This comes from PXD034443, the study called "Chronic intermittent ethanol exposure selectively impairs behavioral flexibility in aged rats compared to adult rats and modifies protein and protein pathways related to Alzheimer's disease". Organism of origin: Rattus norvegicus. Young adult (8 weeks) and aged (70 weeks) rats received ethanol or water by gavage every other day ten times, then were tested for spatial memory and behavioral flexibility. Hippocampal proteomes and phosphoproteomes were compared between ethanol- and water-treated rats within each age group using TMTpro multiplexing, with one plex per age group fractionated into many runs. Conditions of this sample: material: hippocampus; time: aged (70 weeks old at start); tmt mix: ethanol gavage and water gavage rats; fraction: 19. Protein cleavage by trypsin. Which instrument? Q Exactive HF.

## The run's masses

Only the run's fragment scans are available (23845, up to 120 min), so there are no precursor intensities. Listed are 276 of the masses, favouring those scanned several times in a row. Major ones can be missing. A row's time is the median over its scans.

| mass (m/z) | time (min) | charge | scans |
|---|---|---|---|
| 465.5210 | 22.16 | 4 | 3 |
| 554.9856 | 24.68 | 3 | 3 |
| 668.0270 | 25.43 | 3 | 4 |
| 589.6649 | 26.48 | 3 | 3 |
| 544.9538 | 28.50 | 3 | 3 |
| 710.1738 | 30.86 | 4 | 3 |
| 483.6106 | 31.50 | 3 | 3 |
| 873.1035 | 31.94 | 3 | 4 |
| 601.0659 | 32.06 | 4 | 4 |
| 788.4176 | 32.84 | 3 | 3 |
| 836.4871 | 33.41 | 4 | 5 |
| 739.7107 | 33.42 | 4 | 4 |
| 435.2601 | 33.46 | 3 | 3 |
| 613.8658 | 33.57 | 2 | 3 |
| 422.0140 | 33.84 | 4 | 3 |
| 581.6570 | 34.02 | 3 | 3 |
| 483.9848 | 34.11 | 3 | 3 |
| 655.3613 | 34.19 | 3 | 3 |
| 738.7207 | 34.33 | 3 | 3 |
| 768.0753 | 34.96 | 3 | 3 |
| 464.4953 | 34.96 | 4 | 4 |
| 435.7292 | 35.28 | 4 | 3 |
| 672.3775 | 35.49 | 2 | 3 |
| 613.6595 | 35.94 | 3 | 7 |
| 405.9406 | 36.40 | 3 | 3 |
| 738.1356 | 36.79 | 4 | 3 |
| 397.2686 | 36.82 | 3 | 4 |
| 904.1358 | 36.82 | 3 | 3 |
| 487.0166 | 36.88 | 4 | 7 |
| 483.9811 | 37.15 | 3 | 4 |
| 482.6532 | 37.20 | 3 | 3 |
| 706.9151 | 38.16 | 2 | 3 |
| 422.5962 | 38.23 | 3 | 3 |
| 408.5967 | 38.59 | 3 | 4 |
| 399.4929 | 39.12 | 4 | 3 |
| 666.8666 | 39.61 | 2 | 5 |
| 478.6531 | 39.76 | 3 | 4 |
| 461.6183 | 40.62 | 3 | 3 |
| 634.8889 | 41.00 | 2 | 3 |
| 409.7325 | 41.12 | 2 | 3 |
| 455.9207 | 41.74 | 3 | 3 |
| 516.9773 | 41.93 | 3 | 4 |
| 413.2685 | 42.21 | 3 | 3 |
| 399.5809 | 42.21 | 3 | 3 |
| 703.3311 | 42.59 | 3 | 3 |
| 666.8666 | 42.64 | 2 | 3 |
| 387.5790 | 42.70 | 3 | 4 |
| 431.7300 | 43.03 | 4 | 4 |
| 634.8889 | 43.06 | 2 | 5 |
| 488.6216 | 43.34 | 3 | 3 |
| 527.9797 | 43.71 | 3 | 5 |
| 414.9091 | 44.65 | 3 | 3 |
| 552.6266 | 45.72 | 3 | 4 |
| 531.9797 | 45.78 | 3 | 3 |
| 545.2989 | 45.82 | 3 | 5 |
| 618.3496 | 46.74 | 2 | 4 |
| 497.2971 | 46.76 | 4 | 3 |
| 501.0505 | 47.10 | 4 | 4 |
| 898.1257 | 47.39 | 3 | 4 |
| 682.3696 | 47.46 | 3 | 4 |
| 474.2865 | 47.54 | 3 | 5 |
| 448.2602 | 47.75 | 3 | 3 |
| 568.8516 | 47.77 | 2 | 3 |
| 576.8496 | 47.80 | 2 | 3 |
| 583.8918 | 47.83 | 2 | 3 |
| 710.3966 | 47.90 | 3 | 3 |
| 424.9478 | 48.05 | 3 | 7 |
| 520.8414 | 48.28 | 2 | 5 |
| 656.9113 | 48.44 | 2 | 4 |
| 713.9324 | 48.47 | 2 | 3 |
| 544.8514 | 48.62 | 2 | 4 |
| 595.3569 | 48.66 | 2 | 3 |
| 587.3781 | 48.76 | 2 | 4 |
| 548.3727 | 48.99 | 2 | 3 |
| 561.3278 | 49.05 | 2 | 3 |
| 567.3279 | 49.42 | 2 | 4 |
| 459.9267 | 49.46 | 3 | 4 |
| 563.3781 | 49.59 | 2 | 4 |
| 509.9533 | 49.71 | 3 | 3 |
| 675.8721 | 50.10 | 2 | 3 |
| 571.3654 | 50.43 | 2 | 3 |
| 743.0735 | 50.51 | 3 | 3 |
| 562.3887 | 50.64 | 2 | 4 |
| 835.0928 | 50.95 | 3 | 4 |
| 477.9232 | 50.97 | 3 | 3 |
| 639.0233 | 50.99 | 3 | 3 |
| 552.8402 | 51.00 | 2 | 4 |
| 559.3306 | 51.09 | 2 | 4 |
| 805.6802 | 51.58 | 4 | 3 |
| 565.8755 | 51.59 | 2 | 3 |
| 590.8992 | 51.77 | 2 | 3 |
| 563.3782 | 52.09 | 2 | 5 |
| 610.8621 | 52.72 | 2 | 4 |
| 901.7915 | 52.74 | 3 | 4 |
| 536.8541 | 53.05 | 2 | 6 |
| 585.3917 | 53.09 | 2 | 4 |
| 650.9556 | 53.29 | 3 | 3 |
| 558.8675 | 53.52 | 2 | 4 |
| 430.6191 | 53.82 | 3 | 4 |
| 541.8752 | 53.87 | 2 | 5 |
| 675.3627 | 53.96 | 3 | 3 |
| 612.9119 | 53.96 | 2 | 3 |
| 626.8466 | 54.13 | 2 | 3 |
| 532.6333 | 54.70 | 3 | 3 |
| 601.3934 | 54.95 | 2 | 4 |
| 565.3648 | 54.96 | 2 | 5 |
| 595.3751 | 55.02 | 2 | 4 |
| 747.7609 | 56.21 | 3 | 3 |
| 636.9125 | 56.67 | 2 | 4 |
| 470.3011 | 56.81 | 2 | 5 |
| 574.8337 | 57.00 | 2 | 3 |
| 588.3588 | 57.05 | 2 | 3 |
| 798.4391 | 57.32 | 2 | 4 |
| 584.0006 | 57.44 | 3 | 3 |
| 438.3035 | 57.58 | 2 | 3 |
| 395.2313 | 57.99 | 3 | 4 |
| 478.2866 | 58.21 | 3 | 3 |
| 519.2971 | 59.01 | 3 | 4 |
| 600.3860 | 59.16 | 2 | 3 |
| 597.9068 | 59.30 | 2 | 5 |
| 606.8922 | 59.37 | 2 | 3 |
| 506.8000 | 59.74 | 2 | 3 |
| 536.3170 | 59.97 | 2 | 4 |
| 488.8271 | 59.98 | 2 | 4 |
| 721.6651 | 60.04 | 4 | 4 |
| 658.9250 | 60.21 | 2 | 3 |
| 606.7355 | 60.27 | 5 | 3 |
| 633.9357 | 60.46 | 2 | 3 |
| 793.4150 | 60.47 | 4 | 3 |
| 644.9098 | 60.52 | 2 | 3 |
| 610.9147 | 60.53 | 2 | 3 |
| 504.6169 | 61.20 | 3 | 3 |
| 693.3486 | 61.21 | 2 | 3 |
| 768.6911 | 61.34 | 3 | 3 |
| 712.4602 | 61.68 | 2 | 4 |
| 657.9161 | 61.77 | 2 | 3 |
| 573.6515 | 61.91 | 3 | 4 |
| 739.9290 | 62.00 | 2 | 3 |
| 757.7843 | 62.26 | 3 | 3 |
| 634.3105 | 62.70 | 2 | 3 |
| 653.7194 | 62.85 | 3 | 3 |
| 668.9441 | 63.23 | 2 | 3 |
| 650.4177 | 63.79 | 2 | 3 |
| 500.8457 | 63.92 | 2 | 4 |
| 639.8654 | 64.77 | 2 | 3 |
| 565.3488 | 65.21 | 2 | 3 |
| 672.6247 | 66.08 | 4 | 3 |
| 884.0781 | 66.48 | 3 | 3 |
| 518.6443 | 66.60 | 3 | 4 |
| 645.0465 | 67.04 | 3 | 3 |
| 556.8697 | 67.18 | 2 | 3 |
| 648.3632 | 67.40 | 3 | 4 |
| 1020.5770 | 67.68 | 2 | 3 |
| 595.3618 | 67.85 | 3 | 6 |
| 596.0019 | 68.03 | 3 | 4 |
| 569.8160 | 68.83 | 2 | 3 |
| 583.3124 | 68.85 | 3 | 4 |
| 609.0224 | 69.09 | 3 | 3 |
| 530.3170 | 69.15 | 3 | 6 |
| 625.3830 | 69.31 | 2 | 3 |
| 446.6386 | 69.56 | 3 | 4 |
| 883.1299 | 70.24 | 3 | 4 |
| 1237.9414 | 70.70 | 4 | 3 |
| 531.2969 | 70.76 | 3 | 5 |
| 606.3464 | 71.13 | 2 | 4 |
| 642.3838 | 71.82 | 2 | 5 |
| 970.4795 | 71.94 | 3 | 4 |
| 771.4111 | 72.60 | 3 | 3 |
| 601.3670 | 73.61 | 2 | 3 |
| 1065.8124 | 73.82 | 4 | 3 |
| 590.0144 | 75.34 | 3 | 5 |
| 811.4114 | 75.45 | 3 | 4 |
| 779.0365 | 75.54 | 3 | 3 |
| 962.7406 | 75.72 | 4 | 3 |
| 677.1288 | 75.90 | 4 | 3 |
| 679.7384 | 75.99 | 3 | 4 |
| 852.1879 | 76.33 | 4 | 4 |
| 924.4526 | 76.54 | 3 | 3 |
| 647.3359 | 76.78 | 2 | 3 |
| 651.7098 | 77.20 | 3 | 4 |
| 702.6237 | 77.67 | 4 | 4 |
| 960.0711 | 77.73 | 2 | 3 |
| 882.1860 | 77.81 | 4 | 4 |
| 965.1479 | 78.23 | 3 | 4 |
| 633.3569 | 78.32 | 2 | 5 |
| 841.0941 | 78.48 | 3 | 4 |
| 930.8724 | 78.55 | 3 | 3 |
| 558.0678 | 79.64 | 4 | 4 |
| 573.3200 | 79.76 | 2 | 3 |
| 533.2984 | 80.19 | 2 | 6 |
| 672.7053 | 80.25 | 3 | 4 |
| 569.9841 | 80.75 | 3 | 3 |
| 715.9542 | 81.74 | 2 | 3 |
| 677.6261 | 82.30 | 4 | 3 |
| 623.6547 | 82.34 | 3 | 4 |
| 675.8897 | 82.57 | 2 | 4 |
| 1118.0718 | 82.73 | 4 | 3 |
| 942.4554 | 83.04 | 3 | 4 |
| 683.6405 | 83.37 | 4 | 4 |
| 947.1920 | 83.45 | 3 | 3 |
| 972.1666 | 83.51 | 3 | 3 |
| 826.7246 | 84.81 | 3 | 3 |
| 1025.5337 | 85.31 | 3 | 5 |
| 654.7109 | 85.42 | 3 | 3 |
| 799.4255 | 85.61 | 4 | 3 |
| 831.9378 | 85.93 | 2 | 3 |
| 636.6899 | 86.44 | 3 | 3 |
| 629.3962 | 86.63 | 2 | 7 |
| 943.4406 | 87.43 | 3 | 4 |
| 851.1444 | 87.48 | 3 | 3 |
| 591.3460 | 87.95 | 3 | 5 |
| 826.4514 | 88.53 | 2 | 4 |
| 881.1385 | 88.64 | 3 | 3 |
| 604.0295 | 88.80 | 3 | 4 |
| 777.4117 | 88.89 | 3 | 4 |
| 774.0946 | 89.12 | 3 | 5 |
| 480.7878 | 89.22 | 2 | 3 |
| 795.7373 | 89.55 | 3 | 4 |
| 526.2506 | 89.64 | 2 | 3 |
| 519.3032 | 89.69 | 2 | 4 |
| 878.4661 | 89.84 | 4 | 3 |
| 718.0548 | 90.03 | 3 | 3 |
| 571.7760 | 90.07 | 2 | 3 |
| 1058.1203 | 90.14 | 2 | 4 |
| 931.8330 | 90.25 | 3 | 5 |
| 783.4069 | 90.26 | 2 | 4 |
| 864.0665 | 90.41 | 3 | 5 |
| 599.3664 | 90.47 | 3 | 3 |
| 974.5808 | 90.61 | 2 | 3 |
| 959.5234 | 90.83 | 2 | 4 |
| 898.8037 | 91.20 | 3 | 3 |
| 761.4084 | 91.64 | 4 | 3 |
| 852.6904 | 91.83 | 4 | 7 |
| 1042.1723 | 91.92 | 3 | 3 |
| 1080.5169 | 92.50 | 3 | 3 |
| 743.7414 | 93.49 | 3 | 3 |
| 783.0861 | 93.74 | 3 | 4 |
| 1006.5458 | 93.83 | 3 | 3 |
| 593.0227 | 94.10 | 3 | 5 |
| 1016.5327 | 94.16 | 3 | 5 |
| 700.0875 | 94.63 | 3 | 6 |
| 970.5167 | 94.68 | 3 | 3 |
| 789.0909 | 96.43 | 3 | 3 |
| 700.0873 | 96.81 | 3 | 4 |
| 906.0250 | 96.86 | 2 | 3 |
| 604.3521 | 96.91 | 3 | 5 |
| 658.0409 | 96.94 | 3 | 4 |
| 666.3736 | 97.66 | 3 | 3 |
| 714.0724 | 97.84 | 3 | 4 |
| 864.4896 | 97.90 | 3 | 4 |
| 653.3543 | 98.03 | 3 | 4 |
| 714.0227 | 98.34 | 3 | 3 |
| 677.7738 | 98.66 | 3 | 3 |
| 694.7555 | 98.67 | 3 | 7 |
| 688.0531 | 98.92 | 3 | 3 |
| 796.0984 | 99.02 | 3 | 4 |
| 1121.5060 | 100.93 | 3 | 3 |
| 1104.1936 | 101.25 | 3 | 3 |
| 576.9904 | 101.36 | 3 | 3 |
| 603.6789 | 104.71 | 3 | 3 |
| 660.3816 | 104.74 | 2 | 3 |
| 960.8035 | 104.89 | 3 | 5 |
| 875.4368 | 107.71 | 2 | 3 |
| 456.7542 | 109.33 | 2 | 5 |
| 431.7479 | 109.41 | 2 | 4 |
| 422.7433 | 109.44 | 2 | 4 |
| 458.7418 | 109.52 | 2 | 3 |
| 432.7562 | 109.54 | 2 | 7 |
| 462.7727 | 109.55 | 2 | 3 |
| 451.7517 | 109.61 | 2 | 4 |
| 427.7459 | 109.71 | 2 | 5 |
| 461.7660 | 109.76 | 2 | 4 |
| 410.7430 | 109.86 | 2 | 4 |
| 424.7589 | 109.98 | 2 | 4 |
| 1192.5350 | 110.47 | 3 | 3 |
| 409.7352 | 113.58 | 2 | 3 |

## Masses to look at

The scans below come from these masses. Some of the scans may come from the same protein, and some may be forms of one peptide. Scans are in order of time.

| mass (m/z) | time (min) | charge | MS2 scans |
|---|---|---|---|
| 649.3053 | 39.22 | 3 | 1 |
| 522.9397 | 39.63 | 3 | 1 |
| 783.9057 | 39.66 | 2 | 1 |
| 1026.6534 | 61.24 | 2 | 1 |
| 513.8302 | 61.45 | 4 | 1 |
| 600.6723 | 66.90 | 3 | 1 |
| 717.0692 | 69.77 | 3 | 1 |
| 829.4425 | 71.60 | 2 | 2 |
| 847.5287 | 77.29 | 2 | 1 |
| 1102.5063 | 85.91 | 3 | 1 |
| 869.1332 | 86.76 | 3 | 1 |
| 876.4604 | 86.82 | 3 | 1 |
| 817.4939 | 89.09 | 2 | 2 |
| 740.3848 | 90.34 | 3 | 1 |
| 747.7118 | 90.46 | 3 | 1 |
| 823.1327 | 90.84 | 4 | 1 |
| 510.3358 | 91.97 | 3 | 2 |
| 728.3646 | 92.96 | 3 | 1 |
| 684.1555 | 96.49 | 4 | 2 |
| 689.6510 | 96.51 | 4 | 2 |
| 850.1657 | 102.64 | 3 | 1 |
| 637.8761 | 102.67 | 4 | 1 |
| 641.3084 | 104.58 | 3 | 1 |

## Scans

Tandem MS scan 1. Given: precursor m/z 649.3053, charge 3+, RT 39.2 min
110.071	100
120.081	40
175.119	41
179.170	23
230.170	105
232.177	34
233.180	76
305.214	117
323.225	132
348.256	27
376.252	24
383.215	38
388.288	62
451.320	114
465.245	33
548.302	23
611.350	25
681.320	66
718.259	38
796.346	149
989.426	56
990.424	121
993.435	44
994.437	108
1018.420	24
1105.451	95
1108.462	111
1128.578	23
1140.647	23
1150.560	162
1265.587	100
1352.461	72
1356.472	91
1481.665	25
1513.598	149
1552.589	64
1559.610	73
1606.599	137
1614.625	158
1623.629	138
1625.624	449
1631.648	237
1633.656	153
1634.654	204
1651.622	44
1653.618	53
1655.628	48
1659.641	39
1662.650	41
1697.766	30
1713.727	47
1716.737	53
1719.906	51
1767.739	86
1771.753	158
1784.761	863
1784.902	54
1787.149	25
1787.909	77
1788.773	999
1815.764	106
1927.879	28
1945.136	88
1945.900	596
Fragment matches:
m/z 451.320: y1
m/z 611.350: y2
m/z 1128.578: y7
m/z 1265.587: y8
m/z 1481.665: y10
m/z 465.245: b1
m/z 681.320: b3
m/z 1945.900: precursor
m/z 120.081: F immonium
m/z 305.214: whole tag
Leading candidate: (tmtpro)-C(cam)TDDFNGAQC(cam)K(tmtpro), carrying a sodium ion in place of a proton (+21.982 Da) at an undetermined site
Confidence in the match: 30%
Other contenders: none of these - 70%

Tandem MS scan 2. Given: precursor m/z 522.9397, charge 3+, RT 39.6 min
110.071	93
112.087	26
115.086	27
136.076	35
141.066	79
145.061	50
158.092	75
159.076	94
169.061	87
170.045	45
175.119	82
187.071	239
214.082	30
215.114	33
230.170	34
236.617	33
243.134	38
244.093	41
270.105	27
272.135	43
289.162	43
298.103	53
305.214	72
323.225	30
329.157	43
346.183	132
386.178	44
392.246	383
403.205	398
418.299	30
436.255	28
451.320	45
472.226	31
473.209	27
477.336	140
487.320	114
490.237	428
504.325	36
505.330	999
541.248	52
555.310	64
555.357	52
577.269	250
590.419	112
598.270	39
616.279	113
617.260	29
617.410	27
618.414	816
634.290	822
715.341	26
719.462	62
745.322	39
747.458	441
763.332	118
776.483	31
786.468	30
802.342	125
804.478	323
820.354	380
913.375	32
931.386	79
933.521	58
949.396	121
Fragment matches:
m/z 175.119: y1
m/z 289.162: y3
m/z 346.183: y4
m/z 403.205: y5
m/z 490.237: y6
m/z 577.269: y7
m/z 634.290: y8
m/z 763.332: y9
m/z 820.354: y10
m/z 949.396: y11
m/z 392.246: b1
m/z 505.330: b2
m/z 618.414: b3
m/z 747.458: b4
m/z 804.478: b5
m/z 933.521: b6
m/z 158.092: y1-NH3
m/z 215.114: y2-NH3
m/z 272.135: y3-NH3
m/z 329.157: y4-NH3
m/z 386.178: y5-NH3
m/z 472.226: y6-H2O
m/z 473.209: y6-NH3
m/z 236.617: y6-H2O++
m/z 616.279: y8-H2O
m/z 617.260: y8-NH3
m/z 745.322: y9-H2O
m/z 802.342: y10-H2O
m/z 931.386: y11-H2O
m/z 487.320: b2-H2O
m/z 786.468: b5-H2O
m/z 477.336: a2
m/z 590.419: a3
m/z 719.462: a4
m/z 776.483: a5
m/z 145.061: internal-GS
m/z 159.076: internal-EG-CO
m/z 169.061: internal-EG-H2O
m/z 187.071: internal-EG
m/z 243.134: internal-LE
m/z 244.093: internal-GEG
m/z 112.087: R-NH3 immonium
m/z 305.214: whole tag
Leading candidate: (tmtpro)-SLLEGEGSSGGGGR
Confidence in the match: 99%
Other contenders: -

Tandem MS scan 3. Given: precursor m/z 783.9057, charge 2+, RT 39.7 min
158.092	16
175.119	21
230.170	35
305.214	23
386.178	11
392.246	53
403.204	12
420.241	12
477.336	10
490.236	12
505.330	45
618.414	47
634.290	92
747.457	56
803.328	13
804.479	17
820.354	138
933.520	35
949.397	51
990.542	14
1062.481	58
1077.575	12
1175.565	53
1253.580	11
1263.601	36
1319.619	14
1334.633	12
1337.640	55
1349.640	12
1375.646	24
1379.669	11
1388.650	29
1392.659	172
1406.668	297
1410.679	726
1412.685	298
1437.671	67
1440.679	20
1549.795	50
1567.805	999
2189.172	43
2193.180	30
Same neutral mass as scan 2, at another charge and at about the same time. Shared peaks include that scan's b5, b6, y1, y5, y6, y8, y10 and y11.
Fragment matches:
m/z 175.119: y1
m/z 403.204: y5
m/z 490.236: y6
m/z 634.290: y8
m/z 820.354: y10
m/z 949.397: y11
m/z 1062.481: y12
m/z 1175.565: y13
m/z 392.246: b1
m/z 505.330: b2
m/z 618.414: b3
m/z 747.457: b4
m/z 804.479: b5
m/z 933.520: b6
m/z 990.542: b7
m/z 1077.575: b8
m/z 158.092: y1-NH3
m/z 386.178: y5-NH3
m/z 803.328: y10-NH3
m/z 477.336: a2
m/z 305.214: whole tag
Leading candidate: (tmtpro)-SLLEGEGSSGGGGR
Confidence in the match: 99%
Other contenders: -

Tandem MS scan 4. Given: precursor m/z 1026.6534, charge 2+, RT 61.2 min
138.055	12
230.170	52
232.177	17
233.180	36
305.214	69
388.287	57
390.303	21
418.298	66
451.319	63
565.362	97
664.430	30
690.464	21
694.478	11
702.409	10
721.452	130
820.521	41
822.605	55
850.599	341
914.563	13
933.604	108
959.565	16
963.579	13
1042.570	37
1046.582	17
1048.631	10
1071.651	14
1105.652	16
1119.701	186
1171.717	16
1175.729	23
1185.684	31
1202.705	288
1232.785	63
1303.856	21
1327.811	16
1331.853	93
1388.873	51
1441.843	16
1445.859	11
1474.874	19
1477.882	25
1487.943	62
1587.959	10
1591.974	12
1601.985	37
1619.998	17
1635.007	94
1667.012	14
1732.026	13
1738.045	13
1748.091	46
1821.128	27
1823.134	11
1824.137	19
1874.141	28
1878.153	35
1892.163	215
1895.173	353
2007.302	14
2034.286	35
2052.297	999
Fragment matches:
m/z 451.319: y1
m/z 565.362: y2
m/z 664.430: y3
m/z 721.452: y4
m/z 820.521: y5
m/z 933.604: y6
m/z 1048.631: y7
m/z 1105.652: y8
m/z 1202.705: y9
m/z 1635.007: y10
m/z 418.298: b1
m/z 850.599: b2
m/z 1119.701: b5
m/z 1232.785: b6
m/z 1331.853: b7
m/z 1388.873: b8
m/z 1487.943: b9
m/z 1601.985: b10
m/z 1185.684: y9-NH3
m/z 390.303: a1
m/z 822.605: a2
m/z 1303.856: a7
m/z 2052.297: precursor
m/z 702.409: internal-K(tmtpro)PGD
m/z 305.214: whole tag
Leading candidate: (tmtpro)-LK(tmtpro)PGDLVGVNK(tmtpro)
Confidence in the match: 99%
Other contenders: -

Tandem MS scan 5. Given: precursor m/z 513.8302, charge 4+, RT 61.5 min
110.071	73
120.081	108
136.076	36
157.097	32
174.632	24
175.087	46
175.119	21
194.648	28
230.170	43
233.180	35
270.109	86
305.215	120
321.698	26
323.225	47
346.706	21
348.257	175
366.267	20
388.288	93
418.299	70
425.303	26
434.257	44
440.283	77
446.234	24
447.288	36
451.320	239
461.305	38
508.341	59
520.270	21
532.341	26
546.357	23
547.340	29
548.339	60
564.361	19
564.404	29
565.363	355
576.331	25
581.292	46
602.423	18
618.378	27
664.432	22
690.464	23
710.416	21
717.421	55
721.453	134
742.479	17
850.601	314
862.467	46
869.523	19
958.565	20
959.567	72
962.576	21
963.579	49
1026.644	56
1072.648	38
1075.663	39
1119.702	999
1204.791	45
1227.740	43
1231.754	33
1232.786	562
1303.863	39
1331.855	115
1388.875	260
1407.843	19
The same neutral mass as scan 4, in a different charge state and at about the same time. Shared peaks include that scan's b5, b6, b7, b8, y1, y2, y3 and y4.
Fragment matches:
m/z 451.320: y1
m/z 565.363: y2
m/z 664.432: y3
m/z 721.453: y4
m/z 418.299: b1
m/z 850.601: b2
m/z 1119.702: b5
m/z 1232.786: b6
m/z 1331.855: b7
m/z 1388.875: b8
m/z 548.339: y2-NH3
m/z 1204.791: a6
m/z 1303.863: a7
m/z 157.097: internal-VG
m/z 270.109: internal-PGD
m/z 305.215: whole tag
Leading candidate: (tmtpro)-LK(tmtpro)PGDLVGVNK(tmtpro)
Confidence in the match: 99%
Other contenders: -

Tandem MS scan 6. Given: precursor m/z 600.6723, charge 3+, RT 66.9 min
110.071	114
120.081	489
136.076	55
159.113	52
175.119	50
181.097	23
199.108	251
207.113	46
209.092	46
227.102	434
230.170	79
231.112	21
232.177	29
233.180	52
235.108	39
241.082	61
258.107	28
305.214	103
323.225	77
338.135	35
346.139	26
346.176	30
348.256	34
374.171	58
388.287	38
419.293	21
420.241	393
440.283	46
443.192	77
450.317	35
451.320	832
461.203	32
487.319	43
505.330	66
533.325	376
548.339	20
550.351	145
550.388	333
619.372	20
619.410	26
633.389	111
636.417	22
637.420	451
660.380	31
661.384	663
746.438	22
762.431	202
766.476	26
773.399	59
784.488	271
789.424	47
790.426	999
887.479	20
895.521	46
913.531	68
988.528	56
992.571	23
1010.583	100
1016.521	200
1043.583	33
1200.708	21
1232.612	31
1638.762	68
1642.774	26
Fragment matches:
m/z 451.320: y1
m/z 550.388: y2
m/z 637.420: y3
m/z 784.488: y4
m/z 913.531: y5
m/z 1010.583: y6
m/z 420.241: b1
m/z 533.325: b2
m/z 661.384: b3
m/z 790.426: b4
m/z 887.479: b5
m/z 1016.521: b6
m/z 619.410: y3-H2O
m/z 766.476: y4-H2O
m/z 895.521: y5-H2O
m/z 992.571: y6-H2O
m/z 773.399: b4-NH3
m/z 1232.612: b8-H2O
m/z 505.330: a2
m/z 633.389: a3
m/z 762.431: a4
m/z 988.528: a6
m/z 199.108: internal-EP-CO
m/z 207.113: internal-FS-CO
m/z 209.092: internal-EP-H2O
m/z 227.102: internal-EP
m/z 235.108: internal-FS
m/z 258.107: internal-QE
m/z 374.171: internal-PEF
m/z 461.203: internal-PEFS
m/z 120.081: F immonium
m/z 305.214: whole tag
Leading candidate: (tmtpro)-DLQEPEFSVK(tmtpro)
Confidence in the match: 99%
Other contenders: -

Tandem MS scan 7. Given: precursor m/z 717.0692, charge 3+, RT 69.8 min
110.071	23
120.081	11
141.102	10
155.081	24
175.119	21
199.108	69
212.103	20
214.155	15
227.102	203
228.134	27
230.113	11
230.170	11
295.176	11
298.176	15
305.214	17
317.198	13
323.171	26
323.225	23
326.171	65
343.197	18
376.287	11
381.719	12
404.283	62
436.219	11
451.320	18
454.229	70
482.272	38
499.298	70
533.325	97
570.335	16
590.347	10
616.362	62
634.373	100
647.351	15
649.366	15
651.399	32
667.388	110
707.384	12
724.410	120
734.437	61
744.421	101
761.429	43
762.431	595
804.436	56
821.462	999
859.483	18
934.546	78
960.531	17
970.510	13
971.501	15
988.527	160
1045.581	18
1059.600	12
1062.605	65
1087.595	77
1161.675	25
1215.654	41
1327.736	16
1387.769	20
Fragment matches:
m/z 175.119: y1
m/z 499.298: y4
m/z 570.335: y5
m/z 667.388: y6
m/z 724.410: y7
m/z 821.462: y8
m/z 934.546: y9
m/z 1062.605: y10
m/z 1161.675: y11
m/z 1387.769: y13
m/z 404.283: b1
m/z 533.325: b2
m/z 634.373: b3
m/z 762.431: b4
m/z 859.483: b5
m/z 988.527: b6
m/z 1087.595: b7
m/z 1215.654: b8
m/z 482.272: y4-NH3
m/z 707.384: y7-NH3
m/z 804.436: y8-NH3
m/z 1045.581: y10-NH3
m/z 616.362: b3-H2O
m/z 744.421: b4-H2O
m/z 970.510: b6-H2O
m/z 971.501: b6-NH3
m/z 376.287: a1
m/z 734.437: a4
m/z 960.531: a6
m/z 1059.600: a7
m/z 155.081: internal-PG
m/z 199.108: internal-PE-CO
m/z 212.103: internal-PN
m/z 227.102: internal-PE
m/z 228.134: internal-VQ
m/z 230.113: internal-TQ
m/z 323.171: internal-PGPA
m/z 326.171: internal-PEV
m/z 454.229: internal-QPEV
m/z 305.214: whole tag
Leading candidate: (tmtpro)-VETQPEVQLPGPAPNIR
Confidence in the match: 99%
Other contenders: -

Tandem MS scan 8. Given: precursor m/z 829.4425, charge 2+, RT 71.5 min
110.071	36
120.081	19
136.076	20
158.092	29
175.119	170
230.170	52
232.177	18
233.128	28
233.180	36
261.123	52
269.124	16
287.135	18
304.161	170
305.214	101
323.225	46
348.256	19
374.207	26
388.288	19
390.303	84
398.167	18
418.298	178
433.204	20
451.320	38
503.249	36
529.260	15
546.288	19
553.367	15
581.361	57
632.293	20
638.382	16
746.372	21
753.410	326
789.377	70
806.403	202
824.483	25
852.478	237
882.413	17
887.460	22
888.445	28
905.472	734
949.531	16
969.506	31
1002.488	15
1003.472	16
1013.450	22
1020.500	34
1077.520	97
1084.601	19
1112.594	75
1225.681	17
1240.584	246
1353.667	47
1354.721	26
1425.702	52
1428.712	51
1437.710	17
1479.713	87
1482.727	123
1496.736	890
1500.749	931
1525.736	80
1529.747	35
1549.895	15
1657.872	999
Fragment matches:
m/z 175.119: y1
m/z 304.161: y2
m/z 433.204: y3
m/z 546.288: y4
m/z 806.403: y6
m/z 905.472: y7
m/z 1020.500: y8
m/z 1077.520: y9
m/z 1240.584: y10
m/z 418.298: b1
m/z 581.361: b2
m/z 638.382: b3
m/z 753.410: b4
m/z 852.478: b5
m/z 949.531: b6
m/z 1112.594: b7
m/z 1225.681: b8
m/z 1354.721: b9
m/z 158.092: y1-NH3
m/z 287.135: y2-NH3
m/z 529.260: y4-NH3
m/z 789.377: y6-NH3
m/z 887.460: y7-H2O
m/z 888.445: y7-NH3
m/z 1002.488: y8-H2O
m/z 1003.472: y8-NH3
m/z 390.303: a1
m/z 553.367: a2
m/z 824.483: a5
m/z 1084.601: a7
m/z 1657.872: precursor
m/z 233.128: internal-PY-CO
m/z 261.123: internal-PY
m/z 374.207: internal-PYI
m/z 503.249: internal-PYIE
m/z 632.293: internal-PYIEE
m/z 136.076: Y immonium
m/z 305.214: whole tag
Leading candidate: (tmtpro)-LYGDVPYIEER
Confidence in the match: 99%
Other contenders: -

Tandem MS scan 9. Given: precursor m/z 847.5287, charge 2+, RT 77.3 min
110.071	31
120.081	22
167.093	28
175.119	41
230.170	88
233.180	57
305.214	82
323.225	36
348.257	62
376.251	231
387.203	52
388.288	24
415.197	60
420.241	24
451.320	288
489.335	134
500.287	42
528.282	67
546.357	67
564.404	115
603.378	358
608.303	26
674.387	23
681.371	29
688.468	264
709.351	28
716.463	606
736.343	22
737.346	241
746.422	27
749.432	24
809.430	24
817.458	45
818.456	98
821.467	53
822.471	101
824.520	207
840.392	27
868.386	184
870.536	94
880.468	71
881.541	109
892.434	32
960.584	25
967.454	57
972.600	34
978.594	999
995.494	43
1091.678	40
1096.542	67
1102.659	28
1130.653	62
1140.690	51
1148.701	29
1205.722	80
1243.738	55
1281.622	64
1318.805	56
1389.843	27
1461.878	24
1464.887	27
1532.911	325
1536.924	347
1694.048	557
Fragment matches:
m/z 451.320: y1
m/z 564.404: y2
m/z 824.520: y4
m/z 881.541: y5
m/z 978.594: y6
m/z 1091.678: y7
m/z 1148.701: y8
m/z 1205.722: y9
m/z 1318.805: y10
m/z 376.251: b1
m/z 489.335: b2
m/z 546.357: b3
m/z 603.378: b4
m/z 716.463: b5
m/z 870.536: b7
m/z 1130.653: b9
m/z 1243.738: b10
m/z 348.257: a1
m/z 688.468: a5
m/z 1102.659: a9
m/z 1694.048: precursor
m/z 415.197: internal-PGPY
m/z 528.282: internal-PGPYI
m/z 305.214: whole tag
Leading candidate: (tmtpro)-ALGGLPGPYIK(tmtpro)
Confidence in the match: 99%
Other contenders: -

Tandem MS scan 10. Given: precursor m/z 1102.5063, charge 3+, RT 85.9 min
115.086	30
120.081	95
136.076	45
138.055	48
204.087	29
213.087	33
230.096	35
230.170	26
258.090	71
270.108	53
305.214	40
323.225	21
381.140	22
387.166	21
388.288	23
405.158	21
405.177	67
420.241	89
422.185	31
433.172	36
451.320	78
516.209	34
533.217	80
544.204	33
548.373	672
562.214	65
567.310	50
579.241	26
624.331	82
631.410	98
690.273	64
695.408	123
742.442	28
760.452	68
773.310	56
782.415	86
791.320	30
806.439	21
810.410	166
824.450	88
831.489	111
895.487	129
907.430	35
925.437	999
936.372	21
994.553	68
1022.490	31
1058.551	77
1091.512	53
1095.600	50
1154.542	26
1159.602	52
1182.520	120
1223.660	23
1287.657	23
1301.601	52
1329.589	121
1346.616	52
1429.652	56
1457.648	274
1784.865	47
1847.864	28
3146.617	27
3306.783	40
Fragment matches:
m/z 451.320: y1
m/z 548.373: y2
m/z 695.408: y3
m/z 824.450: y4
m/z 895.487: y5
m/z 1058.551: y6
m/z 1159.602: y7
m/z 1287.657: y8
m/z 420.241: b1
m/z 567.310: b2
m/z 624.331: b3
m/z 810.410: b4
m/z 925.437: b5
m/z 1022.490: b6
m/z 1182.520: b7
m/z 1329.589: b8
m/z 1457.648: b9
m/z 631.410: y3-CH4SO
m/z 760.452: y4-CH4SO
m/z 806.439: y4-H2O
m/z 831.489: y5-CH4SO
m/z 994.553: y6-CH4SO
m/z 1095.600: y7-CH4SO
m/z 1223.660: y8-CH4SO
m/z 1784.865: y13-CH4SO
m/z 907.430: b5-H2O
m/z 782.415: a4
m/z 1301.601: a8
m/z 1429.652: a9
m/z 213.087: internal-DP
m/z 230.096: internal-PC(cam)-CO
m/z 258.090: internal-PC(cam)
m/z 270.108: internal-PDG
m/z 405.158: internal-PC(cam)F
m/z 433.172: internal-PDGY
m/z 533.217: internal-PC(cam)FQ
m/z 562.214: internal-PDGYE
m/z 690.273: internal-PDGYEQ
m/z 120.081: F immonium
m/z 136.076: Y immonium
m/z 305.214: whole tag
Leading candidate: (tmtpro)-DFGWDPC(cam)FQPDGYEQTYAEM(ox)PK(tmtpro)
Confidence in the match: 99%
Other contenders: -

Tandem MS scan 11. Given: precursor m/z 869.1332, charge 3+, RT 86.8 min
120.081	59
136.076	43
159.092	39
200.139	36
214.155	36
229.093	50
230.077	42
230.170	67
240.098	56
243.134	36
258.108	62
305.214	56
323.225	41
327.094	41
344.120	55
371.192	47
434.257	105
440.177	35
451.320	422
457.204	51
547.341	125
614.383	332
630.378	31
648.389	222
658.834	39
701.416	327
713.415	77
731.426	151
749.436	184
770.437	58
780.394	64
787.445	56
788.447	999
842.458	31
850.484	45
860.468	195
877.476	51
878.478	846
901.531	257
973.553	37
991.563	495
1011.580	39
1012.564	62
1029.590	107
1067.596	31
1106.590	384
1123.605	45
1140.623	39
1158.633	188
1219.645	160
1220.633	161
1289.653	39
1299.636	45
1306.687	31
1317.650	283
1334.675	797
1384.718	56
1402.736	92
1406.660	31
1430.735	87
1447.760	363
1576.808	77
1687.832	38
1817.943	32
Fragment matches:
m/z 451.320: y1
m/z 614.383: y2
m/z 701.416: y3
m/z 788.447: y4
m/z 901.531: y5
m/z 1029.590: y6
m/z 1158.633: y7
m/z 434.257: b1
m/z 547.341: b2
m/z 648.389: b3
m/z 749.436: b4
m/z 878.478: b5
m/z 991.563: b6
m/z 1106.590: b7
m/z 1220.633: b8
m/z 1334.675: b9
m/z 1447.760: b10
m/z 1576.808: b11
m/z 1817.943: b13
m/z 770.437: y4-H2O
m/z 1011.580: y6-H2O
m/z 1012.564: y6-NH3
m/z 1140.623: y7-H2O
m/z 630.378: b3-H2O
m/z 731.426: b4-H2O
m/z 860.468: b5-H2O
m/z 973.553: b6-H2O
m/z 1317.650: b9-NH3
m/z 1430.735: b10-NH3
m/z 1687.832: b12-NH3
m/z 850.484: a5
m/z 1306.687: a9
m/z 229.093: internal-NN
m/z 230.077: internal-DN
m/z 240.098: internal-EQ-H2O
m/z 243.134: internal-EI
m/z 258.108: internal-EQ
m/z 344.120: internal-DNN
m/z 371.192: internal-IEQ
m/z 457.204: internal-IDNN
m/z 136.076: Y immonium
m/z 305.214: whole tag
Leading candidate: (tmtpro)-ELTTEIDNNIEQISSYK(tmtpro)
Confidence in the match: 99%
Other contenders: -

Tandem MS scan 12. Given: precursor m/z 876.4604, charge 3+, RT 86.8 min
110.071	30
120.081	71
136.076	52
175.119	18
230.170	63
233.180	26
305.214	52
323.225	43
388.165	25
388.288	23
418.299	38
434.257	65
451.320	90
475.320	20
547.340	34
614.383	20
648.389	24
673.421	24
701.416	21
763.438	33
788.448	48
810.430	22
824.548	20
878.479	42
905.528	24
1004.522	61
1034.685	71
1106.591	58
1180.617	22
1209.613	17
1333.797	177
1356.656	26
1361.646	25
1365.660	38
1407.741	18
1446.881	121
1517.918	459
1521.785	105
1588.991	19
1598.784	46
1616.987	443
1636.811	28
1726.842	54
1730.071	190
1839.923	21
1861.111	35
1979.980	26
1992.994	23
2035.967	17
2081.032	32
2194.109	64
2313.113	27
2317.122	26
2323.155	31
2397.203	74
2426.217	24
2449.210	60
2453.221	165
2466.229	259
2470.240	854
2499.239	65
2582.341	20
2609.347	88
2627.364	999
Fragment matches:
m/z 451.320: y1
m/z 614.383: y2
m/z 701.416: y3
m/z 788.448: y4
m/z 1180.617: y7
m/z 1407.741: y9
m/z 1521.785: y10
m/z 1636.811: y11
m/z 1979.980: y14
m/z 2081.032: y15
m/z 2194.109: y16
m/z 434.257: b1
m/z 547.340: b2
m/z 648.389: b3
m/z 878.479: b5
m/z 1106.591: b7
m/z 1598.784: b11
m/z 1726.842: b12
m/z 1839.923: b13
m/z 2627.364: precursor
m/z 136.076: Y immonium
m/z 305.214: whole tag
Leading candidate: (tmtpro)-ELTTEIDNNIEQISSYK(tmtpro), carrying a sodium ion in place of a proton (+21.982 Da) at an undetermined site
Confidence in the match: 40%
Other contenders: none of these - 60%

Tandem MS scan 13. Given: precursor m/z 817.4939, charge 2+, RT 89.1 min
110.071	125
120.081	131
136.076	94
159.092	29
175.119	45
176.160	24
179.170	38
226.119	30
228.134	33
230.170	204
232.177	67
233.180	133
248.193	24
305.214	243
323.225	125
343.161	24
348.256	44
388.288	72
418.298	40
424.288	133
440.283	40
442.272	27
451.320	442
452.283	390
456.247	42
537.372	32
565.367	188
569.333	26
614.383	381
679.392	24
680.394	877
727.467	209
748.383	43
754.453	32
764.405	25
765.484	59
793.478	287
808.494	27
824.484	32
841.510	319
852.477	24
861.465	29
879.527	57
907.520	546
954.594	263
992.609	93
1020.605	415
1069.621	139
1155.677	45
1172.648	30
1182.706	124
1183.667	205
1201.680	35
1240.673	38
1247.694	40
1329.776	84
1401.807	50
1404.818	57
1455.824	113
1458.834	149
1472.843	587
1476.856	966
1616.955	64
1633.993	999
Fragment matches:
m/z 451.320: y1
m/z 614.383: y2
m/z 727.467: y3
m/z 841.510: y4
m/z 954.594: y5
m/z 1069.621: y6
m/z 1182.706: y7
m/z 452.283: b1
m/z 565.367: b2
m/z 680.394: b3
m/z 793.478: b4
m/z 907.520: b5
m/z 1020.605: b6
m/z 1183.667: b7
m/z 824.484: y4-NH3
m/z 424.288: a1
m/z 537.372: a2
m/z 765.484: a4
m/z 879.527: a5
m/z 992.609: a6
m/z 1155.677: a7
m/z 808.494: precursor-H2O++
m/z 228.134: internal-IN
m/z 343.161: internal-DIN
m/z 456.247: internal-LDIN
m/z 120.081: F immonium
m/z 136.076: Y immonium
m/z 305.214: whole tag
Leading candidate: (tmtpro)-FLDINLYK(tmtpro)
Confidence in the match: 99%
Other contenders: -

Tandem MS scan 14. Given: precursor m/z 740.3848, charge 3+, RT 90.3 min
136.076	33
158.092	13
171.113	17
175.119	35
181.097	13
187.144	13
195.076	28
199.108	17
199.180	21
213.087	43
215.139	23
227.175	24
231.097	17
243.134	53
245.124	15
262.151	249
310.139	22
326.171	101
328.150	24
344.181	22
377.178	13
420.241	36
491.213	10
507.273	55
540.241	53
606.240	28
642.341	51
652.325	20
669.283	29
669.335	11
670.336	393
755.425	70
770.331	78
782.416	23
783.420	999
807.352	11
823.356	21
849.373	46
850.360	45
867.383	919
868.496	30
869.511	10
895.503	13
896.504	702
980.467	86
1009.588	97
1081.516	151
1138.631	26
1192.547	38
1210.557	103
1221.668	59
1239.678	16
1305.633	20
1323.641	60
Fragment matches:
m/z 175.119: y1
m/z 262.151: y2
m/z 377.178: y3
m/z 540.241: y4
m/z 669.283: y5
m/z 770.331: y6
m/z 867.383: y7
m/z 980.467: y8
m/z 1081.516: y9
m/z 1210.557: y10
m/z 1323.641: y11
m/z 420.241: b1
m/z 507.273: b2
m/z 670.336: b3
m/z 783.420: b4
m/z 896.504: b5
m/z 1009.588: b6
m/z 1138.631: b7
m/z 1239.678: b8
m/z 158.092: y1-NH3
m/z 245.124: y2-NH3
m/z 849.373: y7-H2O
m/z 850.360: y7-NH3
m/z 1192.547: y10-H2O
m/z 1305.633: y11-H2O
m/z 652.325: b3-H2O
m/z 1221.668: b8-H2O
m/z 642.341: a3
m/z 755.425: a4
m/z 171.113: internal-PT-CO
m/z 181.097: internal-PT-H2O
m/z 187.144: internal-TL-CO
m/z 199.108: internal-PT
m/z 199.180: internal-LI-CO
m/z 213.087: internal-ET-H2O
m/z 215.139: internal-TL
m/z 227.175: internal-LI
m/z 231.097: internal-ET
m/z 243.134: internal-LE
m/z 310.139: internal-PTE-H2O
m/z 326.171: internal-LET-H2O
m/z 328.150: internal-PTE
m/z 344.181: internal-LET
m/z 491.213: internal-PTEY
m/z 606.240: internal-PTEYD
m/z 136.076: Y immonium
Leading candidate: (tmtpro)-DSYLILETLPTEYDSR
Confidence in the match: 99%
Other contenders: -

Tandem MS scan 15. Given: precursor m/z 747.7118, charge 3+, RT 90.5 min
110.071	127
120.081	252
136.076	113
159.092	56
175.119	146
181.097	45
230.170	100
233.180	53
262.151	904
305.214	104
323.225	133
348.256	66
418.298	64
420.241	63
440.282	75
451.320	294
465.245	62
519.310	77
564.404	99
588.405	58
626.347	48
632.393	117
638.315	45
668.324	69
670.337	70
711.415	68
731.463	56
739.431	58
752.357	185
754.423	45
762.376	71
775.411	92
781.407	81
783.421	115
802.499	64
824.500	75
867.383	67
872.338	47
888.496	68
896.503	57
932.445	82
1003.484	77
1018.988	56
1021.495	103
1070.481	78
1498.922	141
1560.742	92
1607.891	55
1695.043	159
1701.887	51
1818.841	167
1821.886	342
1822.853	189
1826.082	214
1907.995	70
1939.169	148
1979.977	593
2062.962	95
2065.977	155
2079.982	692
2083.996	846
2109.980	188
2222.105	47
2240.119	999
Relative to scan 14, the neutral mass is about 21.98 Da heavier. Shared peaks include that scan's b1, b3, b4, b5, y1, y2 and y7.
Fragment matches:
m/z 175.119: y1
m/z 262.151: y2
m/z 867.383: y7
m/z 1821.886: y15
m/z 420.241: b1
m/z 670.337: b3
m/z 783.421: b4
m/z 896.503: b5
m/z 1701.887: b12
m/z 1979.977: b14
m/z 136.076: Y immonium
m/z 305.214: whole tag
Leading candidate: (tmtpro)-DSYLILETLPTEYDSR plus a sodium ion in place of a proton (+21.982 Da), site not determined
Confidence in the match: 90%
Other contenders: -

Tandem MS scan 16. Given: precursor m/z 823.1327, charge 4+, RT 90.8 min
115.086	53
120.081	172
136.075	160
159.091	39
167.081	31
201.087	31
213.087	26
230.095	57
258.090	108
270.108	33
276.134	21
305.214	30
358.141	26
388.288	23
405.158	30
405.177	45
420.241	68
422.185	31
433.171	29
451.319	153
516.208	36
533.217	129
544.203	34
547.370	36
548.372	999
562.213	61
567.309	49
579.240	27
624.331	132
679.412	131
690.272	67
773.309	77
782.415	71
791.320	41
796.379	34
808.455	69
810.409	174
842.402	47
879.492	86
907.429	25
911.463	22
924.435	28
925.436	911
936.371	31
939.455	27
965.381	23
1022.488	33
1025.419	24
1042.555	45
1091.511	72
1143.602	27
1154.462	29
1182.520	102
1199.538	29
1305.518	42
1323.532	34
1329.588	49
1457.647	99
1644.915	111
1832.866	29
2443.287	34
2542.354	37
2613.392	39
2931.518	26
Relative to scan 10, this peptide measures about 16.00 Da lighter. Shared peaks include scan 10's b4, b5, b6, b7, b8, b9, y1 and y2. Moved by the same mass: scan 10's y3 to 679.412, y4 to 808.455, y5 to 879.492, y6 to 1042.555, y7 to 1143.602.
Fragment matches:
m/z 451.319: y1
m/z 548.372: y2
m/z 679.412: y3
m/z 808.455: y4
m/z 879.492: y5
m/z 1042.555: y6
m/z 1143.602: y7
m/z 1832.866: y13
m/z 420.241: b1
m/z 567.309: b2
m/z 624.331: b3
m/z 810.409: b4
m/z 925.436: b5
m/z 1022.488: b6
m/z 1182.520: b7
m/z 1329.588: b8
m/z 1457.647: b9
m/z 907.429: b5-H2O
m/z 782.415: a4
m/z 201.087: internal-AE
m/z 213.087: internal-DP
m/z 230.095: internal-PC(cam)-CO
m/z 258.090: internal-PC(cam)
m/z 270.108: internal-PDG
m/z 276.134: internal-FQ
m/z 358.141: internal-EMP
m/z 405.158: internal-PC(cam)F
m/z 433.171: internal-PDGY
m/z 533.217: internal-PC(cam)FQ
m/z 562.213: internal-PDGYE
m/z 690.272: internal-PDGYEQ
m/z 120.081: F immonium
m/z 136.075: Y immonium
m/z 159.091: W immonium
m/z 305.214: whole tag
Leading candidate: (tmtpro)-DFGWDPC(cam)FQPDGYEQTYAEMPK(tmtpro)
Confidence in the match: 99%
Other contenders: -

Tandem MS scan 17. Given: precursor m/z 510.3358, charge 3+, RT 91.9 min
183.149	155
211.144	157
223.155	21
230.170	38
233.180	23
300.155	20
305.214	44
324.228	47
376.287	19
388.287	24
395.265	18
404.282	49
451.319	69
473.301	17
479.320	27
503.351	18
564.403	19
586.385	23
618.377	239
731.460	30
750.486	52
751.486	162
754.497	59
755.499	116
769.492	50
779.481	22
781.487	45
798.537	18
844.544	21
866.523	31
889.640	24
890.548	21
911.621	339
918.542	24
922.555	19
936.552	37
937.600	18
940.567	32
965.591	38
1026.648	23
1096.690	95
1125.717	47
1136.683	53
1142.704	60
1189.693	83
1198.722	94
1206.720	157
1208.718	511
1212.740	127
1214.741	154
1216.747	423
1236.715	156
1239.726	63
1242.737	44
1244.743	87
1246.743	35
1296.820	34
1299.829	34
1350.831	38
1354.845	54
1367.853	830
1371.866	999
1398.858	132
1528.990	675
Fragment matches: none
Leading candidate: no reliable match

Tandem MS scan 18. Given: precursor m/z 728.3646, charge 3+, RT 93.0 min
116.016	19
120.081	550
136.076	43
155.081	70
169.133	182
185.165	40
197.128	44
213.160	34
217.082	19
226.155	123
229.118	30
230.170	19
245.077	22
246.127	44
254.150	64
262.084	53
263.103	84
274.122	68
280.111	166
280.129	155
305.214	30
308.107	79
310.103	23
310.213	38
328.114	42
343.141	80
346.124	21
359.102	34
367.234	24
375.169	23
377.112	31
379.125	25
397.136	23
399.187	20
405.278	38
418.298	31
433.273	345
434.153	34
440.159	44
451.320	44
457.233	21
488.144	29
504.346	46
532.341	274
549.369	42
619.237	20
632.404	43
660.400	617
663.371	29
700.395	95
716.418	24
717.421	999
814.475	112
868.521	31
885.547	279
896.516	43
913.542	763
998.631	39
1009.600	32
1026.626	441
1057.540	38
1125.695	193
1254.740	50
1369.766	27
Fragment matches:
m/z 280.129: y2
m/z 440.159: y3
m/z 433.273: b1
m/z 532.341: b2
m/z 660.400: b3
m/z 717.421: b4
m/z 814.475: b5
m/z 913.542: b6
m/z 1026.626: b7
m/z 1125.695: b8
m/z 1254.740: b9
m/z 1369.766: b10
m/z 263.103: y2-NH3
m/z 700.395: b4-NH3
m/z 896.516: b6-NH3
m/z 1009.600: b7-NH3
m/z 405.278: a1
m/z 504.346: a2
m/z 632.404: a3
m/z 885.547: a6
m/z 998.631: a7
m/z 155.081: internal-GP
m/z 169.133: internal-PV-CO
m/z 185.165: internal-VL-CO
m/z 197.128: internal-PV
m/z 213.160: internal-VL
m/z 217.082: internal-DT
m/z 229.118: internal-VE
m/z 245.077: internal-ED
m/z 246.127: internal-C(cam)L-CO
m/z 254.150: internal-GPV
m/z 262.084: internal-TC(cam)
m/z 274.122: internal-C(cam)L
m/z 280.111: internal-C(cam)F-CO
m/z 308.107: internal-C(cam)F
m/z 310.213: internal-PVL
m/z 328.114: internal-EDT-H2O
m/z 346.124: internal-EDT
m/z 359.102: internal-DTC(cam)-H2O
m/z 367.234: internal-GPVL
m/z 375.169: internal-TC(cam)L
m/z 377.112: internal-DTC(cam)
m/z 434.153: internal-C(cam)LC(cam)
m/z 457.233: internal-LVED
m/z 120.081: F immonium
m/z 305.214: whole tag
Leading candidate: (tmtpro)-QVQGPVLVEDTC(cam)LC(cam)FN
Confidence in the match: 99%
Other contenders: -

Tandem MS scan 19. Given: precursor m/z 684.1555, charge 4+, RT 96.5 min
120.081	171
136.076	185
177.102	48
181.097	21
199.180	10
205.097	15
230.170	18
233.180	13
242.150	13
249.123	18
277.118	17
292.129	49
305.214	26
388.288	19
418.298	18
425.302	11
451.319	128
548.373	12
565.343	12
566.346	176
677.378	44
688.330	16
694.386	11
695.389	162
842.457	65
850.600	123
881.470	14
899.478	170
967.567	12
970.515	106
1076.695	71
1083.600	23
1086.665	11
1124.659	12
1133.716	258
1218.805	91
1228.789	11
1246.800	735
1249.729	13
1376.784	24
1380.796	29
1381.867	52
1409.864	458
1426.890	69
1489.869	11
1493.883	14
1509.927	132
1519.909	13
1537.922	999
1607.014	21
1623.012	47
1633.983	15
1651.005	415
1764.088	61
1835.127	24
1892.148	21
Fragment matches:
m/z 451.319: y1
m/z 566.346: y2
m/z 695.389: y3
m/z 842.457: y4
m/z 899.478: y5
m/z 970.515: y6
m/z 1083.600: y7
m/z 418.298: b1
m/z 850.600: b2
m/z 1076.695: b4
m/z 1133.716: b5
m/z 1246.800: b6
m/z 1409.864: b7
m/z 1537.922: b8
m/z 1651.005: b9
m/z 1764.088: b10
m/z 1835.127: b11
m/z 1892.148: b12
m/z 677.378: y3-H2O
m/z 881.470: y5-H2O
m/z 1228.789: b6-H2O
m/z 1519.909: b8-H2O
m/z 1633.983: b9-NH3
m/z 1218.805: a6
m/z 1381.867: a7
m/z 1509.927: a8
m/z 1623.012: a9
m/z 177.102: internal-GF-CO
m/z 205.097: internal-GF
m/z 242.150: internal-QL
m/z 249.123: internal-FE-CO
m/z 277.118: internal-FE
m/z 292.129: internal-YQ
m/z 688.330: internal-PEGLYQ
m/z 120.081: F immonium
m/z 136.076: Y immonium
m/z 305.214: whole tag
Leading candidate: (tmtpro)-LK(tmtpro)PEGLYQLLAGFEDK(tmtpro)
Confidence in the match: 99%
Other contenders: -

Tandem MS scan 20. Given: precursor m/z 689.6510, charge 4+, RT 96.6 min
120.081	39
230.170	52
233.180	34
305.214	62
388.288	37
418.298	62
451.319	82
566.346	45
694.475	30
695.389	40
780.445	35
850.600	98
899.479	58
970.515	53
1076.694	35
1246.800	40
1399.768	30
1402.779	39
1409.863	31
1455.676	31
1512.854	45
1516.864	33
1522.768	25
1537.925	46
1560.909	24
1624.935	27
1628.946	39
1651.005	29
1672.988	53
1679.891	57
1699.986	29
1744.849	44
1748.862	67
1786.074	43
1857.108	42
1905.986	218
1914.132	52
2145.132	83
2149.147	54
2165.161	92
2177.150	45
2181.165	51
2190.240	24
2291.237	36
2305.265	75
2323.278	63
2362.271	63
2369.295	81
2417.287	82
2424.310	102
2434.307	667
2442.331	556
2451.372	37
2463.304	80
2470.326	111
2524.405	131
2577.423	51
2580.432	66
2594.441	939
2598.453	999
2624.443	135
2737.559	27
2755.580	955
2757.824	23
Fragment matches: none
Leading candidate: not identified

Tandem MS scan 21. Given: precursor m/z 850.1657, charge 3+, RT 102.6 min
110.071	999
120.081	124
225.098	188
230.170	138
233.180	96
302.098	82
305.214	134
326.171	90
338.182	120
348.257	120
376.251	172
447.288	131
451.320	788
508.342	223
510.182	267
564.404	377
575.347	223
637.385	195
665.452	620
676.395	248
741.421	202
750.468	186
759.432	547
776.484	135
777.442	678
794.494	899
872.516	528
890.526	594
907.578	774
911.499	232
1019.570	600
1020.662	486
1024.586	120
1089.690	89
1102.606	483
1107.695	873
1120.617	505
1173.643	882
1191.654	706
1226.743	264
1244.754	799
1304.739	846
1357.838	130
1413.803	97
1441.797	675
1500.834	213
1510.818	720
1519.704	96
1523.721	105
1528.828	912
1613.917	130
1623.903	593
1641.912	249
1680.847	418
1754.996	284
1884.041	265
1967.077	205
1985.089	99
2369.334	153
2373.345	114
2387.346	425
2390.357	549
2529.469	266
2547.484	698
Fragment matches:
m/z 451.320: y1
m/z 564.404: y2
m/z 665.452: y3
m/z 794.494: y4
m/z 907.578: y5
m/z 1020.662: y6
m/z 1107.695: y7
m/z 1244.754: y8
m/z 1357.838: y9
m/z 376.251: b1
m/z 447.288: b2
m/z 575.347: b3
m/z 676.395: b4
m/z 777.442: b5
m/z 890.526: b6
m/z 1019.570: b7
m/z 1120.617: b8
m/z 1191.654: b9
m/z 1304.739: b10
m/z 1441.797: b11
m/z 1528.828: b12
m/z 1641.912: b13
m/z 1754.996: b14
m/z 1884.041: b15
m/z 1985.089: b16
m/z 776.484: y4-H2O
m/z 1089.690: y7-H2O
m/z 1226.743: y8-H2O
m/z 759.432: b5-H2O
m/z 872.516: b6-H2O
m/z 1102.606: b8-H2O
m/z 1173.643: b9-H2O
m/z 1510.818: b12-H2O
m/z 1623.903: b13-H2O
m/z 1967.077: b16-H2O
m/z 348.257: a1
m/z 1413.803: a11
m/z 1500.834: a12
m/z 1613.917: a13
m/z 225.098: internal-HS
m/z 338.182: internal-IHS
m/z 110.071: H immonium
m/z 305.214: whole tag
Leading candidate: (tmtpro)-AAQTTIETAIHSLIETLK(tmtpro)
Confidence in the match: 99%
Other contenders: -

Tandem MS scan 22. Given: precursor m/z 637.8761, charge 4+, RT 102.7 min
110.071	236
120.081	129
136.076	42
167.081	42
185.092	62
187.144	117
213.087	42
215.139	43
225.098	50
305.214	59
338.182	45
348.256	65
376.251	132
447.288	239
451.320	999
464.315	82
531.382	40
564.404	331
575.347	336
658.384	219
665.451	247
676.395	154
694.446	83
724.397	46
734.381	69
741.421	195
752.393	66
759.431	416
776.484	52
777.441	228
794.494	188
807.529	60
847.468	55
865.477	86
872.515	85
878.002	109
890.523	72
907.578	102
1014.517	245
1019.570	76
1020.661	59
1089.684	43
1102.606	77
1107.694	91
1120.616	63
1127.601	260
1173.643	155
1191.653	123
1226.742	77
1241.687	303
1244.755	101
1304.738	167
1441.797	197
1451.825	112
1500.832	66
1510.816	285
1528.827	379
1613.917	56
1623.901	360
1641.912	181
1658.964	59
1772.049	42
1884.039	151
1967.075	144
The same neutral mass as scan 21, in a different charge state and at about the same time. Recurring here: that scan's y1, y2, y3, y4, y5, y6, y7 and y8.
Fragment matches:
m/z 451.320: y1
m/z 564.404: y2
m/z 665.451: y3
m/z 794.494: y4
m/z 907.578: y5
m/z 1020.661: y6
m/z 1107.694: y7
m/z 1244.755: y8
m/z 1658.964: y12
m/z 1772.049: y13
m/z 376.251: b1
m/z 447.288: b2
m/z 575.347: b3
m/z 676.395: b4
m/z 777.441: b5
m/z 890.523: b6
m/z 1019.570: b7
m/z 1120.616: b8
m/z 1191.653: b9
m/z 1304.738: b10
m/z 1441.797: b11
m/z 1528.827: b12
m/z 1641.912: b13
m/z 878.002: b14++
m/z 1884.039: b15
m/z 776.484: y4-H2O
m/z 1089.684: y7-H2O
m/z 1226.742: y8-H2O
m/z 658.384: b4-H2O
m/z 759.431: b5-H2O
m/z 872.515: b6-H2O
m/z 1102.606: b8-H2O
m/z 1173.643: b9-H2O
m/z 1510.816: b12-H2O
m/z 1623.901: b13-H2O
m/z 1967.075: b16-H2O
m/z 348.256: a1
m/z 1500.832: a12
m/z 1613.917: a13
m/z 187.144: internal-TI-CO
m/z 215.139: internal-TI
m/z 225.098: internal-HS
m/z 338.182: internal-IHS
m/z 110.071: H immonium
m/z 305.214: whole tag
Leading candidate: (tmtpro)-AAQTTIETAIHSLIETLK(tmtpro)
Confidence in the match: 99%
Other contenders: -

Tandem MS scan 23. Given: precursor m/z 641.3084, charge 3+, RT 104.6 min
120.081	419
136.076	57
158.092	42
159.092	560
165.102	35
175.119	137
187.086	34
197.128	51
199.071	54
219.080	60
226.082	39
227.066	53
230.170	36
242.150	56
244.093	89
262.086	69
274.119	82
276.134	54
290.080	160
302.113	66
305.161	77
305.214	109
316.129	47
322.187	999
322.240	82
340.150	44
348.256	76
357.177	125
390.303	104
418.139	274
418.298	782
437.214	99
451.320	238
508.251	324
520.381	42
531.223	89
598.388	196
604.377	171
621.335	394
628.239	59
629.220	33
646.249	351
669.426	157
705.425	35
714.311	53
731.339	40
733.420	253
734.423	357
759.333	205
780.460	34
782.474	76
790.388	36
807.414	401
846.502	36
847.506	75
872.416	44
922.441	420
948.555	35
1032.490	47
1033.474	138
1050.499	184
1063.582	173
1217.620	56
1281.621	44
Fragment matches:
m/z 175.119: y1
m/z 322.187: y2
m/z 437.214: y3
m/z 508.251: y4
m/z 621.335: y5
m/z 807.414: y6
m/z 922.441: y7
m/z 1050.499: y8
m/z 290.080: b2
m/z 418.139: b3
m/z 531.223: b4
m/z 646.249: b5
m/z 759.333: b6
m/z 872.416: b7
m/z 158.092: y1-NH3
m/z 305.161: y2-NH3
m/z 790.388: y6-NH3
m/z 1032.490: y8-H2O
m/z 1033.474: y8-NH3
m/z 628.239: b5-H2O
m/z 629.220: b5-NH3
m/z 262.086: a2
m/z 731.339: a6
m/z 242.150: internal-QL
m/z 244.093: internal-QD
m/z 274.119: internal-DW-CO
m/z 302.113: internal-DW
m/z 357.177: internal-QLD
m/z 120.081: F immonium
m/z 159.092: W immonium
Leading candidate: C(cam)EQLDLLQDWLADFR
Confidence in the match: 99%
Other contenders: -

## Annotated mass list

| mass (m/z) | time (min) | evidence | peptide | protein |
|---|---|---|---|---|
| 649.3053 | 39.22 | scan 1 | (tmtpro)-C(cam)TDDFNGAQC(cam)K(tmtpro) and a sodium ion in place of a proton (+21.982 Da), position not fixed by the fragments (only a guess) | Psmc3, if the peptide is right |
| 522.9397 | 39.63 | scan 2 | (tmtpro)-SLLEGEGSSGGGGR | KRT10 of Homo sapiens (or a close relative), a contaminant |
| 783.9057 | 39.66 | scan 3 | (tmtpro)-SLLEGEGSSGGGGR | KRT10 of Homo sapiens (or a close relative), a contaminant |
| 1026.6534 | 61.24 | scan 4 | (tmtpro)-LK(tmtpro)PGDLVGVNK(tmtpro) | Psmc3 |
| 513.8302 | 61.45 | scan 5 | (tmtpro)-LK(tmtpro)PGDLVGVNK(tmtpro) | Psmc3 |
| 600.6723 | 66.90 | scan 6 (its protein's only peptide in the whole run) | (tmtpro)-DLQEPEFSVK(tmtpro) | Hnmt (rests on one peptide) |
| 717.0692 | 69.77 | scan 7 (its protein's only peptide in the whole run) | (tmtpro)-VETQPEVQLPGPAPNIR | Neo1 (rests on one peptide) |
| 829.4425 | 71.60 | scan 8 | (tmtpro)-LYGDVPYIEER | Ctps2 |
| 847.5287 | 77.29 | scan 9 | (tmtpro)-ALGGLPGPYIK(tmtpro) | Itpa |
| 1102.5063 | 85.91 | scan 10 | (tmtpro)-DFGWDPC(cam)FQPDGYEQTYAEM(ox)PK(tmtpro) | Itpa |
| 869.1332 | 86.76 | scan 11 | (tmtpro)-ELTTEIDNNIEQISSYK(tmtpro) | KRT10 of Homo sapiens (or a close relative), a contaminant |
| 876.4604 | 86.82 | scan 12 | (tmtpro)-ELTTEIDNNIEQISSYK(tmtpro) with a sodium ion in place of a proton (+21.982 Da); the site is not settled (only a guess) | KRT10 of Homo sapiens (or a close relative), a contaminant, if the peptide is right |
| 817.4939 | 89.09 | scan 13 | (tmtpro)-FLDINLYK(tmtpro) | Ctps2 |
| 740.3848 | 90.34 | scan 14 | (tmtpro)-DSYLILETLPTEYDSR | Psmc3 |
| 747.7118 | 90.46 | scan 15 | (tmtpro)-DSYLILETLPTEYDSR and a sodium ion in place of a proton (+21.982 Da), position not fixed by the fragments | Psmc3 |
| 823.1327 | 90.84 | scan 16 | (tmtpro)-DFGWDPC(cam)FQPDGYEQTYAEMPK(tmtpro) | Itpa |
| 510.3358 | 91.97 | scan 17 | unlabelled | - |
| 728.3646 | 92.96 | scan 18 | (tmtpro)-QVQGPVLVEDTC(cam)LC(cam)FN | Itpa |
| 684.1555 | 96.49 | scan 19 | (tmtpro)-LK(tmtpro)PEGLYQLLAGFEDK(tmtpro) | Itpa |
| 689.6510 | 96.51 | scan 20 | unlabelled | - |
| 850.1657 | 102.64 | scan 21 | (tmtpro)-AAQTTIETAIHSLIETLK(tmtpro) | Fryl |
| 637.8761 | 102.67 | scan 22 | (tmtpro)-AAQTTIETAIHSLIETLK(tmtpro) | Fryl |
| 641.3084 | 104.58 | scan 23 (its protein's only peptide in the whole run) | C(cam)EQLDLLQDWLADFR | Smpd3 (rests on one peptide) |

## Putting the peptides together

- Scans 2, 3 and 11: 2 peptides of Keratin, type I cytoskeletal 10 (KRT10, P13645, Homo sapiens), a common contaminant. These scans cover residues 346-362 and 451-464 of its 584 residues. Scan 12 may belong here too.
- Scans 4, 5, 14 and 15: 2 peptides of 26S proteasome regulatory subunit 6A (Psmc3, Q63569). These scans cover residues 145-171 of its 439 residues. Scan 1 may belong here too.
- Scans 8 and 13: 2 peptides of CTP synthase 2 (Ctps2, Q5U2N0). These scans cover residues 77-84 and 467-477 of its 586 residues.
- Scans 9, 10, 16, 18 and 19: 4 peptides of Inosine triphosphate pyrophosphatase (Itpa, D3ZW55). These scans cover residues 63-89, 95-110 and 148-169 of its 198 residues.